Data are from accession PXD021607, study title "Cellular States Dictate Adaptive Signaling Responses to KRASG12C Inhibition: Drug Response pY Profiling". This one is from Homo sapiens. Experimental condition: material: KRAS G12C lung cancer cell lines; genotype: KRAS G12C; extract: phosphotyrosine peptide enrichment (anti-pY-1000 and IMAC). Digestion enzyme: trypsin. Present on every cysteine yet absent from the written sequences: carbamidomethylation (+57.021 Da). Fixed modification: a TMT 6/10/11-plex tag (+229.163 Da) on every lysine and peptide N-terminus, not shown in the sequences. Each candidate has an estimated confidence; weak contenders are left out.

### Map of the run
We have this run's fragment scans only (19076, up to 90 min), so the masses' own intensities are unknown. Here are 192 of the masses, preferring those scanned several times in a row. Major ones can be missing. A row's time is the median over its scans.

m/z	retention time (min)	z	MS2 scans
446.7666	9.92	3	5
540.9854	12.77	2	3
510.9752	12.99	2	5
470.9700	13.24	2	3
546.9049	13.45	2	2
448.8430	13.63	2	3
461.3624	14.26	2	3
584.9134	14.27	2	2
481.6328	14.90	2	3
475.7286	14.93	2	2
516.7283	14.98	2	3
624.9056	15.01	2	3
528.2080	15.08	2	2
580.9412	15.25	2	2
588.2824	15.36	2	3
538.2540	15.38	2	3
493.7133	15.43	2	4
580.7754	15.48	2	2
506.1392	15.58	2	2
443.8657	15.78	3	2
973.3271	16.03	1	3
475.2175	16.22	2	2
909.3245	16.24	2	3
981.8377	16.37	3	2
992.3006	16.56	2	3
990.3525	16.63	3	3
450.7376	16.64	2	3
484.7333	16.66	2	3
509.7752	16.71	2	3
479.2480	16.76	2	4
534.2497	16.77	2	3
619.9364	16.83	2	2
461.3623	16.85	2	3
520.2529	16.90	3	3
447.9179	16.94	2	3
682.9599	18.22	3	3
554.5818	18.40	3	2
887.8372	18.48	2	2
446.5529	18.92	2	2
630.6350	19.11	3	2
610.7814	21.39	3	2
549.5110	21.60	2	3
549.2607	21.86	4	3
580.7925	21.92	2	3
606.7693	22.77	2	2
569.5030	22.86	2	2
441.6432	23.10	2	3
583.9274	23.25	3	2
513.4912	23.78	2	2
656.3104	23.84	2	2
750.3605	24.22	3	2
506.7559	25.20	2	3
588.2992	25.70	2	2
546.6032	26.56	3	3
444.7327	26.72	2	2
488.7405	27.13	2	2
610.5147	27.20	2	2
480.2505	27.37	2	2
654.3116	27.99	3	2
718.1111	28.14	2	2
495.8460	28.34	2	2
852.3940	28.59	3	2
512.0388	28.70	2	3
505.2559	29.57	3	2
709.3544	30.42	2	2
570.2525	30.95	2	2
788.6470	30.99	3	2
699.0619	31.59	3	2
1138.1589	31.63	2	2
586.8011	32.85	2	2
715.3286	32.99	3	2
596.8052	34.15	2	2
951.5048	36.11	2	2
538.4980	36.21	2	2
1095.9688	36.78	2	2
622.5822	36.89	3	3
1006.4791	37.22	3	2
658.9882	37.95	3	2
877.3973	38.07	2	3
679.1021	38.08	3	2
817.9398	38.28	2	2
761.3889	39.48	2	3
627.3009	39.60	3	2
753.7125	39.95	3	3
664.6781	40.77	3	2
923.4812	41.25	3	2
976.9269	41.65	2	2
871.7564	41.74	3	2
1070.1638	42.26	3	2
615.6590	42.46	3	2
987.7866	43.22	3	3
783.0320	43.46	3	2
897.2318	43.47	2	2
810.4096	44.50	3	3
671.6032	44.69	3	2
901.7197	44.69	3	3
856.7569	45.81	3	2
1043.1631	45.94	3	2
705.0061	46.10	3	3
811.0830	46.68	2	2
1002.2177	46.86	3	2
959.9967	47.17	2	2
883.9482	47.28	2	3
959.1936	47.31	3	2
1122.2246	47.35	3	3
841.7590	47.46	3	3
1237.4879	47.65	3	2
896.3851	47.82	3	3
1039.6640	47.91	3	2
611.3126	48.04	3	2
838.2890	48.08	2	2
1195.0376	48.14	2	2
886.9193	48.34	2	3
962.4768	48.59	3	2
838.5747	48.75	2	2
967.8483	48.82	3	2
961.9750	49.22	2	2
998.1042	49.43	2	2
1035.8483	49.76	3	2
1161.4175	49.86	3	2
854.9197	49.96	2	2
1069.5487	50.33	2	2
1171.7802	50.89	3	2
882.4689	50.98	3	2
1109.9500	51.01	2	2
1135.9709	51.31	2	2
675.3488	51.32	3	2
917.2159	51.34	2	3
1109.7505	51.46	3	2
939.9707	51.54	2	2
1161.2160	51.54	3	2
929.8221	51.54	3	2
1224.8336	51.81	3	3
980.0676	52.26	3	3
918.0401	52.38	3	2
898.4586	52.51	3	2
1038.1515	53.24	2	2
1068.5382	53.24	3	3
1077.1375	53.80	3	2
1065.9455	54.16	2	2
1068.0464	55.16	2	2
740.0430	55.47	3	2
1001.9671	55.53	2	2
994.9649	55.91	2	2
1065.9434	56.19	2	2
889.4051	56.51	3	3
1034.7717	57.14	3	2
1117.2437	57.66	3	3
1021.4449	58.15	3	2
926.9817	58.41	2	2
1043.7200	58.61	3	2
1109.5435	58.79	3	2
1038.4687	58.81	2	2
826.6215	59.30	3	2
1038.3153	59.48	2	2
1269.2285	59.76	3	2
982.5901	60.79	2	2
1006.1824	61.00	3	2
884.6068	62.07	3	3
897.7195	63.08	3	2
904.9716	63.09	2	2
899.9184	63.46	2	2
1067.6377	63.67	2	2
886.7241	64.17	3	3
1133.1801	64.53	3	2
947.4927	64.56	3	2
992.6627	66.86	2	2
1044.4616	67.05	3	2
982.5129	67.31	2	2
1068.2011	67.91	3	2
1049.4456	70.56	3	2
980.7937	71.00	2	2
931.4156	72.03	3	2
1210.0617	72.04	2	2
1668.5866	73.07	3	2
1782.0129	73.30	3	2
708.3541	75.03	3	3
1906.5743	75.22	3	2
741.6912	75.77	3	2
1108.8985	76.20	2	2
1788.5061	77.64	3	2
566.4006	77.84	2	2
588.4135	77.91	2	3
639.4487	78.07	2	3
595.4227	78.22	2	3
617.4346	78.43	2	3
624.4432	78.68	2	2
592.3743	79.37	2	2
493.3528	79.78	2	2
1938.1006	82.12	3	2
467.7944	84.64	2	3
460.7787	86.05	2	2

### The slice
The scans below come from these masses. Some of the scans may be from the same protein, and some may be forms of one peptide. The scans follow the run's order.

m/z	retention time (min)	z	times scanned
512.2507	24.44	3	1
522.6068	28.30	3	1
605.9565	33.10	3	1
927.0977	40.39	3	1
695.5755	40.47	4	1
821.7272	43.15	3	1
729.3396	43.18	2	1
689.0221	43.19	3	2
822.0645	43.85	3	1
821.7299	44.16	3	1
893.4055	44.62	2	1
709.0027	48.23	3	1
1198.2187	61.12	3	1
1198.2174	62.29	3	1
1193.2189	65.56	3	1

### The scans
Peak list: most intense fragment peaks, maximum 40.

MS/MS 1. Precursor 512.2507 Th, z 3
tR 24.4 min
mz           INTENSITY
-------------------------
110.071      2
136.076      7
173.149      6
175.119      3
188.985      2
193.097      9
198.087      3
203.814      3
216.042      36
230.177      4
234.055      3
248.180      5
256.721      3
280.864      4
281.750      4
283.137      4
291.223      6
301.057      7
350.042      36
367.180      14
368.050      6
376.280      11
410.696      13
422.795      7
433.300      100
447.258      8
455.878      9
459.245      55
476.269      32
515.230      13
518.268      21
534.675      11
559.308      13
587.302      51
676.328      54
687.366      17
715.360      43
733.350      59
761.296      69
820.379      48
Candidate sequences:
* GGDQQSGY(ph)GK | high
Peak annotations: 433.300 = y2, 733.350 = y4, 459.245 = b3, 676.328 = y3, 587.302 = b4, 820.379 = y5, 715.360 = b5, 216.042 = Y(ph) immonium, 687.366 = a5, 367.180 = y4^2, 410.696 = y5^2, 559.308 = a4, 376.280 = y1, 136.076 = Y immonium

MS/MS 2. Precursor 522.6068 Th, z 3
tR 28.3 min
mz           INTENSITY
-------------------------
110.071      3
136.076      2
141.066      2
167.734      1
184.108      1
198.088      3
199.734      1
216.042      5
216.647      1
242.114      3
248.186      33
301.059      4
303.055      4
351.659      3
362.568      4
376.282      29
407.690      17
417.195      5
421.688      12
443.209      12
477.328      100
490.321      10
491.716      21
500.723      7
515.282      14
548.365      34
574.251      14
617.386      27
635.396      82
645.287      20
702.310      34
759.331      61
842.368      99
Candidate sequences:
* TY(ph)AGGTASATK | high
Peak annotations: 477.328 = y2, 842.368 = b6-18, 635.396 = y4, 759.331 = b5, 702.310 = b4, 548.365 = y3, 376.282 = y1, 617.386 = y4-18, 645.287 = b3, 574.251 = b2, 216.042 = Y(ph) immonium, 136.076 = Y immonium

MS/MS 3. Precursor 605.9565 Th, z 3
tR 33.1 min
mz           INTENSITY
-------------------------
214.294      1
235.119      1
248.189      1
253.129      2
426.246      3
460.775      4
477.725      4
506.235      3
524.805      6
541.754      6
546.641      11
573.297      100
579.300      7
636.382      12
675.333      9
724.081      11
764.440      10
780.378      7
Candidate sequences:
* AGY(ph)S(ph)QRGAPLGPPR | high
Peak annotations: 573.297 = precursor-98^3, 636.382 = y6, 764.440 = y8, 675.333 = b11-98^2, 541.754 = b8-98^2, 524.805 = y10^2, 477.725 = b6-98^2, 460.775 = y9^2, 506.235 = b7-98^2, 426.246 = y4

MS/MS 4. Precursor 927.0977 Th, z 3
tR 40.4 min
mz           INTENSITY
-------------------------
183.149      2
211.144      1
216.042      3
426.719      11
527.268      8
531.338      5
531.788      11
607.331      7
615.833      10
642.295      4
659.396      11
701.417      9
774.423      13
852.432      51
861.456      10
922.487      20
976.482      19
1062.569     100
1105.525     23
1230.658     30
Candidate sequences:
* STLQDSDEY(ph)SNPAPLPLDQHSR | medium
* STLQDSDEYS(ph)NPAPLPLDQHSR | very low
Peak annotations, taking the likeliest candidate: 1062.569 = y9, 852.432 = y7, 1230.658 = y11, 1105.525 = b8, 976.482 = b7, 774.423 = b5, 426.719 = y7^2, 659.396 = b4, 531.788 = y9^2, 861.456 = b6, 615.833 = y11^2, 527.268 = y4, 531.338 = b3, 642.295 = y5, 216.042 = Y(ph) immonium, 183.149 = internal PL-28, 211.144 = internal PL

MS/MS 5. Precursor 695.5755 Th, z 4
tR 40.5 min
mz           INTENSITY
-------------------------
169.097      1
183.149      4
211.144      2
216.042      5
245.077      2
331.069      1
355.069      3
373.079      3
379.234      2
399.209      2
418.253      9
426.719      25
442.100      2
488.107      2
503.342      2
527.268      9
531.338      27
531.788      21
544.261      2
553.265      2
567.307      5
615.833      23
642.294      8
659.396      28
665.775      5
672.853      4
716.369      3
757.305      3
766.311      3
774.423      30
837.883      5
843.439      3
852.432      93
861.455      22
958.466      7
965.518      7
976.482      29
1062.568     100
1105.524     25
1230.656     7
Candidate sequences:
* STLQDSDEY(ph)SNPAPLPLDQHSR | high
Peak annotations: 1062.568 = y9, 852.432 = y7, 774.423 = b5, 976.482 = b7, 659.396 = b4, 531.338 = b3, 1105.524 = b8, 426.719 = y7^2, 615.833 = y11^2, 861.455 = b6, 531.788 = y9^2, 527.268 = y4, 418.253 = b2, 642.294 = y5, 965.518 = y8, 1230.656 = y11, 958.466 = b7-18, 216.042 = Y(ph) immonium, 837.883 = y14^2, 567.307 = y10^2, 183.149 = internal PL-28, 672.853 = y12^2, 843.439 = b6-18, 716.369 = y13^2, 373.079 = internal EY(ph), 355.069 = internal EY(ph)-18, 503.342 = a3, 211.144 = internal PL, 379.234 = internal PAPL, 399.209 = y3, 488.107 = internal DEY(ph), 245.077 = internal DE, 169.097 = internal PA, 331.069 = internal Y(ph)S

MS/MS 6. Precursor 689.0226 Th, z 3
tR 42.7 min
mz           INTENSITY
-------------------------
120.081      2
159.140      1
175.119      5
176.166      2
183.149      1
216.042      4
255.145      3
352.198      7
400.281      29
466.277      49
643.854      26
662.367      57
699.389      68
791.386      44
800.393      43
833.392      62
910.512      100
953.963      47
Candidate sequences:
* GLPSDY(ph)GRPLSFPPPR | fairly high
Peak annotations: 910.512 = y8, 699.389 = b5, 833.392 = y14^2, 466.277 = y4, 791.386 = b12-18^2, 800.393 = b12^2, 400.281 = b2, 352.198 = y3-17, 175.119 = y1, 216.042 = Y(ph) immonium, 255.145 = y2-17, 120.081 = F immonium

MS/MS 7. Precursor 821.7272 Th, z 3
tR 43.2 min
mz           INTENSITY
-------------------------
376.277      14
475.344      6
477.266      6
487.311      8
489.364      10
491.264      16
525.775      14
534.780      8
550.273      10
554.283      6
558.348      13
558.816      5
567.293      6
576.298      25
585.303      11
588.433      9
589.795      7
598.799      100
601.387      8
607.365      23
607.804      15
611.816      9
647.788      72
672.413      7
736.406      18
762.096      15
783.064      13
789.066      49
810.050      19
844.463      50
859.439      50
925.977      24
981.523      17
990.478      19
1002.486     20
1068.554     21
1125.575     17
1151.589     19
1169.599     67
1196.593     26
Candidate sequences:
* LSLEGDHSTPPSAY(ph)GS(ph)VK | medium
* LSLEGDHSTPPS(ph)AY(ph)GSVK | very low
* LSLEGDHSTPPS(ph)AYGS(ph)VK | very low
Peak annotations, taking the likeliest candidate: 598.799 = y9-98^2, 647.788 = y9^2, 1169.599 = b9, 844.463 = b6, 789.066 = precursor-98^3, 1196.593 = y9-98, 576.298 = b9-18^2, 1068.554 = b8, 1002.486 = y7-98, 1151.589 = b9-18, 981.523 = b7, 491.264 = b7^2, 376.277 = y1, 525.775 = b8-18^2, 585.303 = b9^2, 550.273 = y8-98^2, 534.780 = b8^2, 601.387 = y4-98, 672.413 = b4, 475.344 = y2

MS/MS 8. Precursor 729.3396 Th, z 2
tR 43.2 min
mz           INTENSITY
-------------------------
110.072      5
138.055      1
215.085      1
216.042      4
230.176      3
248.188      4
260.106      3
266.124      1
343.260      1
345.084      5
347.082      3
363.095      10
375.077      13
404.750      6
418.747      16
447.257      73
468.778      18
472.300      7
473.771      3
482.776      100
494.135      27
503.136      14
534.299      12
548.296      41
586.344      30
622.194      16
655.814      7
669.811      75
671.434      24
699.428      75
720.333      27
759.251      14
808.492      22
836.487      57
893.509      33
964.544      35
Candidate sequences:
* LENLHGAMY(ph)T | high
Peak annotations: 482.776 = b7^2, 669.811 = b9^2, 699.428 = b4, 447.257 = b6^2, 836.487 = b5, 548.296 = b8^2, 964.544 = b7, 893.509 = b6, 586.344 = b3, 494.135 = y3, 720.333 = precursor-18^2, 671.434 = a4, 808.492 = a5, 622.194 = y5, 418.747 = b5^2, 503.136 = internal GAMY(ph), 759.251 = y6, 375.077 = internal MY(ph), 363.095 = y2, 472.300 = b2, 110.072 = H immonium, 345.084 = y2-18, 216.042 = Y(ph) immonium, 473.771 = b7-18^2, 347.082 = internal MY(ph)-28, 260.106 = internal GAM, 343.260 = b1, 266.124 = internal HGA

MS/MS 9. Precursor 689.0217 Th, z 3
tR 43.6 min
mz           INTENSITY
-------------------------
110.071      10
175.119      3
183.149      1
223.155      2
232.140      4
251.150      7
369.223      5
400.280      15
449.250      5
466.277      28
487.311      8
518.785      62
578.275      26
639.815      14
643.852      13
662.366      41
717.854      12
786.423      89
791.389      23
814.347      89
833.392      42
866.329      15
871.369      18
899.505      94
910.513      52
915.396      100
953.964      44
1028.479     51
The same precursor as scan 6. The peaks in common include scan 6's y1, y4, y8 and y14^2.
Candidate sequences:
* GLPSDY(ph)GRPLSFPPPR | low
* GLPS(ph)DYGRPLSFPPPR | very low
Peak annotations, taking the likeliest candidate: 910.513 = y8, 833.392 = y14^2, 466.277 = y4, 578.275 = b8^2, 791.389 = b12-18^2, 717.854 = b11-18^2, 449.250 = y4-17, 369.223 = y3, 175.119 = y1
Likely interfering peptide: SAVSPDLHITPIY(ph)EGR (3+, m/z 688.68): 232.140 = y2, 487.311 = b3, 786.423 = b6, 814.347 = y6, 899.505 = b7, 915.396 = y7, 1028.479 = y8

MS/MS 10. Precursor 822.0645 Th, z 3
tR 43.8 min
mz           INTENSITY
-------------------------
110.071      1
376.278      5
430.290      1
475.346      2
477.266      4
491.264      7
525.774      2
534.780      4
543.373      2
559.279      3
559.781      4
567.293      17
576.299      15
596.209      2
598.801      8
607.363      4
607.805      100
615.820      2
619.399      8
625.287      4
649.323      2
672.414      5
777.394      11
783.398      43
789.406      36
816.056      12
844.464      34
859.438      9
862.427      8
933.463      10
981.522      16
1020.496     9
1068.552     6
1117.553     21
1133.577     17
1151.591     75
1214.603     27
Candidate sequences:
* LSLEGDHST(ph)PPSAY(ph)GSVK at M+1 | high
Peak annotations: 607.805 = y9^2, 1151.591 = b9-98, 844.464 = b6, 1214.603 = y9, 1117.553 = y8, 981.522 = b7, 576.299 = b9-98^2, 816.056 = precursor-17^3, 933.463 = y6, 1020.496 = y7, 619.399 = y4, 598.801 = y9-18^2, 862.427 = y5, 491.264 = b7^2, 1068.552 = b8, 376.278 = y1, 672.414 = b4, 559.781 = y8^2 iso1, 534.780 = b8^2, 625.287 = b9^2, 559.279 = y8^2, 525.774 = b8-18^2, 596.209 = internal PPSAY(ph), 649.323 = y10-98^2, 543.373 = b3, 475.346 = y2, 430.290 = b2, 110.071 = H immonium

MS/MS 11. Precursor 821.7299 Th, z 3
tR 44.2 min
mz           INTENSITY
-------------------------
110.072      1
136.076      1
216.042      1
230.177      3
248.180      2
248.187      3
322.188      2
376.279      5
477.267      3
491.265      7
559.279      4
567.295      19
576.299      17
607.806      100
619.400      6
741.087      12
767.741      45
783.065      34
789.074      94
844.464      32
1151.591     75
Candidate sequences:
* LSLEGDHST(ph)PPSAY(ph)GSVK | low
* LSLEGDHS(ph)TPPSAY(ph)GSVK | very low
Peak annotations, taking the likeliest candidate: 607.806 = y9^2, 789.074 = precursor-98^3, 1151.591 = b9-98, 844.464 = b6, 576.299 = b9-98^2, 491.265 = b7^2, 619.400 = y4, 376.279 = y1, 559.279 = y8^2, 110.072 = H immonium, 216.042 = Y(ph) immonium, 136.076 = Y immonium

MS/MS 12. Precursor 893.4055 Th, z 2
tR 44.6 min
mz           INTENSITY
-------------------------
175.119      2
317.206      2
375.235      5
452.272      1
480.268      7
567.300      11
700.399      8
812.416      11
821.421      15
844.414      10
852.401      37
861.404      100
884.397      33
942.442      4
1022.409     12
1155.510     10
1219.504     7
Candidate sequences:
* SYSPY(ph)DM(ox)LESIR | high
Peak annotations: 861.404 = y7-18, 884.397 = precursor-18^2, 1022.409 = b6, 567.300 = b3, 844.414 = precursor-98^2, 1155.510 = y9-64, 700.399 = y6-64, 1219.504 = y9, 480.268 = b2, 375.235 = y3, 317.206 = b1, 175.119 = y1, 452.272 = a2

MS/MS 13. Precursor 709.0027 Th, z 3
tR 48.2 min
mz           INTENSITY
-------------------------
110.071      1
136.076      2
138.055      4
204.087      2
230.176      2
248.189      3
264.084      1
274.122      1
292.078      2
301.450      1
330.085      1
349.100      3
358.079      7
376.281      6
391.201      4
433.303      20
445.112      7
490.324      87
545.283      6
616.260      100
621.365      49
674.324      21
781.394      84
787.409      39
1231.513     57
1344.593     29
Candidate sequences:
* GEEELSNY(ph)ICMGGK | fairly high
Peak annotations: 490.324 = y3, 781.394 = y5, 1231.513 = b8, 621.365 = y4, 787.409 = b5, 1344.593 = b9, 674.324 = b4, 433.303 = y2, 445.112 = internal SNY(ph), 358.079 = internal NY(ph), 376.281 = y1, 545.283 = b3, 391.201 = y5^2, 349.100 = internal CMG, 292.078 = internal CM, 136.076 = Y immonium, 264.084 = internal CM-28, 274.122 = internal IC, 330.085 = internal NY(ph)-28

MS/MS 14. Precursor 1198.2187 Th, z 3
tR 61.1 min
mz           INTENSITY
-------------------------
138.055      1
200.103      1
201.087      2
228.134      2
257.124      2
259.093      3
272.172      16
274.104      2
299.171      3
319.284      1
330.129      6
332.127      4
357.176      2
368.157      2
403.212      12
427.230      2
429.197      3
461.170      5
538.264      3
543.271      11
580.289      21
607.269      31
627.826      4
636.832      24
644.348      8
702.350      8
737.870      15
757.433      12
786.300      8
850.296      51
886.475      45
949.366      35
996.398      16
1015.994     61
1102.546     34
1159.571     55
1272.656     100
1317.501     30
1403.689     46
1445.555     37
Candidate sequences:
* VAEDLESEGLMAEEVQAVQQQEVY(ph)GM(ox)MPR at M+1 | medium
* VAEDLESEGLMAEEVQAVQQQEVY(ph)GMM(ox)PR at M+1 | very low
Peak annotations, taking the likeliest candidate: 1272.656 = b10, 1159.571 = b9, 850.296 = y6, 1403.689 = b11, 886.475 = b6, 1445.555 = y11-17, 949.366 = y7, 1102.546 = b8, 607.269 = y5, 1317.501 = y10-17, 272.172 = y2, 403.212 = y3, 757.433 = b5, 543.271 = y5-64, 644.348 = b4, 786.300 = y6-64, 330.129 = internal AEE, 461.170 = internal MAEE, 332.127 = internal MAE, 429.197 = internal AEDL, 259.093 = internal EE, 299.171 = internal VQA, 427.230 = internal QAVQ, 201.087 = internal AE, 357.176 = internal EVQ, 257.124 = internal QQ, 228.134 = internal VQ, 274.104 = internal SEG, 200.103 = internal QA

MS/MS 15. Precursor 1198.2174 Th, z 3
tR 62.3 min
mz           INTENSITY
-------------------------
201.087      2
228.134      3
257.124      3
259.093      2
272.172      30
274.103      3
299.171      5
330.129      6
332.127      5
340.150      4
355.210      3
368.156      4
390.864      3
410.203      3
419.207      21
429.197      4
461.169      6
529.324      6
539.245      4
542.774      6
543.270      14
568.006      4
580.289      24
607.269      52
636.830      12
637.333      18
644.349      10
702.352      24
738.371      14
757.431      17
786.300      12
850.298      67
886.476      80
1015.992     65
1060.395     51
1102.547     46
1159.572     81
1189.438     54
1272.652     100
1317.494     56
Candidate sequences:
* VAEDLESEGLMAEEVQAVQQQEVY(ph)GMM(ox)PR at M+1 | fairly high
Peak annotations: 1272.652 = b10, 1159.572 = b9, 886.476 = b6, 850.298 = y6, 1317.494 = y10-17, 1189.438 = y9-17, 607.269 = y5, 1060.395 = y8-18, 1102.547 = b8, 272.172 = y2, 419.207 = y3, 757.431 = b5, 543.270 = y5-64, 786.300 = y6-64, 644.349 = b4, 461.169 = internal MAEE, 330.129 = internal AEE, 529.324 = b3, 332.127 = internal MAE, 299.171 = internal VQA, 429.197 = internal AEDL, 228.134 = internal VQ, 355.210 = y3-64, 274.103 = internal SEG, 257.124 = internal QQ, 201.087 = internal AE, 259.093 = internal EE

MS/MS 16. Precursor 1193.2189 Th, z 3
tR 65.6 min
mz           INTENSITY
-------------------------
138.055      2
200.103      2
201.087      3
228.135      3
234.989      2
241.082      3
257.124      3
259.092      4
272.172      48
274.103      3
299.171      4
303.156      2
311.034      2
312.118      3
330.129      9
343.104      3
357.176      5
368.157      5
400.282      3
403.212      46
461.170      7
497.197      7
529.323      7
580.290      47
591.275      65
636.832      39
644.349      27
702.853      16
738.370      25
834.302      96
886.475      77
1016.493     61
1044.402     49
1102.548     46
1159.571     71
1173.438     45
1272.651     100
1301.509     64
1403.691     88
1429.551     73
Candidate sequences:
* VAEDLESEGLMAEEVQAVQQQEVY(ph)GMMPR at M+2 | medium
* VAEDLESEGLMAEEVQ(deam)AVQQQEVY(ph)GMMPR at M+1 | very low
Peak annotations, taking the likeliest candidate: 1272.651 = b10, 834.302 = y6, 1403.691 = b11, 886.475 = b6, 1429.551 = y11-17, 1159.571 = b9, 591.275 = y5, 1301.509 = y10-17, 1044.402 = y8-18, 272.172 = y2, 1102.548 = b8, 403.212 = y3, 1173.438 = y9-17, 644.349 = b4, 330.129 = internal AEE, 461.170 = internal MAEE, 529.323 = b3, 357.176 = internal EVQ, 299.171 = internal VQA, 259.092 = internal EE, 257.124 = internal QQ, 312.118 = internal AEE-18, 400.282 = b2, 201.087 = internal AE, 274.103 = internal SEG, 228.135 = internal VQ, 343.104 = internal VY(ph), 241.082 = internal EE-18, 200.103 = internal QA

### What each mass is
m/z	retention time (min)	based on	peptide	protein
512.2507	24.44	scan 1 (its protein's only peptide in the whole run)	GGDQQSGY(ph)GK	HNRNPD (rests on one peptide)
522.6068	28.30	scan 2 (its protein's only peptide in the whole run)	TY(ph)AGGTASATK	CAST (rests on one peptide)
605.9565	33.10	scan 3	AGY(ph)S(ph)QRGAPLGPPR	HNRNPR
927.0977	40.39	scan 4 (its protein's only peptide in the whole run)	STLQDSDEY(ph)SNPAPLPLDQHSR (site uncertain)	LPXN (rests on one peptide)
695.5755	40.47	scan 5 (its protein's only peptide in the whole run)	STLQDSDEY(ph)SNPAPLPLDQHSR	LPXN (rests on one peptide)
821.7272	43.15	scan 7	LSLEGDHSTPPSAY(ph)GS(ph)VK (site uncertain)	ANXA2 (or a close relative)
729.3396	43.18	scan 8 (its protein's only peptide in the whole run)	LENLHGAMY(ph)T	RNF181 (rests on one peptide)
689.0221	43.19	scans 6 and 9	GLPSDY(ph)GRPLSFPPPR	INPPL1
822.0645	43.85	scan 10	LSLEGDHST(ph)PPSAY(ph)GSVK at M+1	ANXA2 (or a close relative)
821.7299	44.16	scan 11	LSLEGDHST(ph)PPSAY(ph)GSVK (site uncertain)	ANXA2 (or a close relative)
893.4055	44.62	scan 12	SYSPY(ph)DM(ox)LESIR	ANXA2 (or a close relative)
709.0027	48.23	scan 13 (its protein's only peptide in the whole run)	GEEELSNY(ph)ICMGGK	IRS1 (rests on one peptide)
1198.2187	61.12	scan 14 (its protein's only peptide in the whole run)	VAEDLESEGLMAEEVQAVQQQEVY(ph)GM(ox)MPR at M+1 (site uncertain)	SPTAN1 (rests on one peptide)
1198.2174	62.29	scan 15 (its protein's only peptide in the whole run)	VAEDLESEGLMAEEVQAVQQQEVY(ph)GMM(ox)PR at M+1	SPTAN1 (rests on one peptide)
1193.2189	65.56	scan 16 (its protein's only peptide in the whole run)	VAEDLESEGLMAEEVQAVQQQEVY(ph)GMMPR at M+2 (uncertain)	SPTAN1 (rests on one peptide)

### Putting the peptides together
- Scans 7, 10, 11 and 12: 2 peptides of Annexin A2 (ANXA2, P07355). These scans cover residues 11-28 and 234-245 of its 339 residues. Each could also come from a close relative.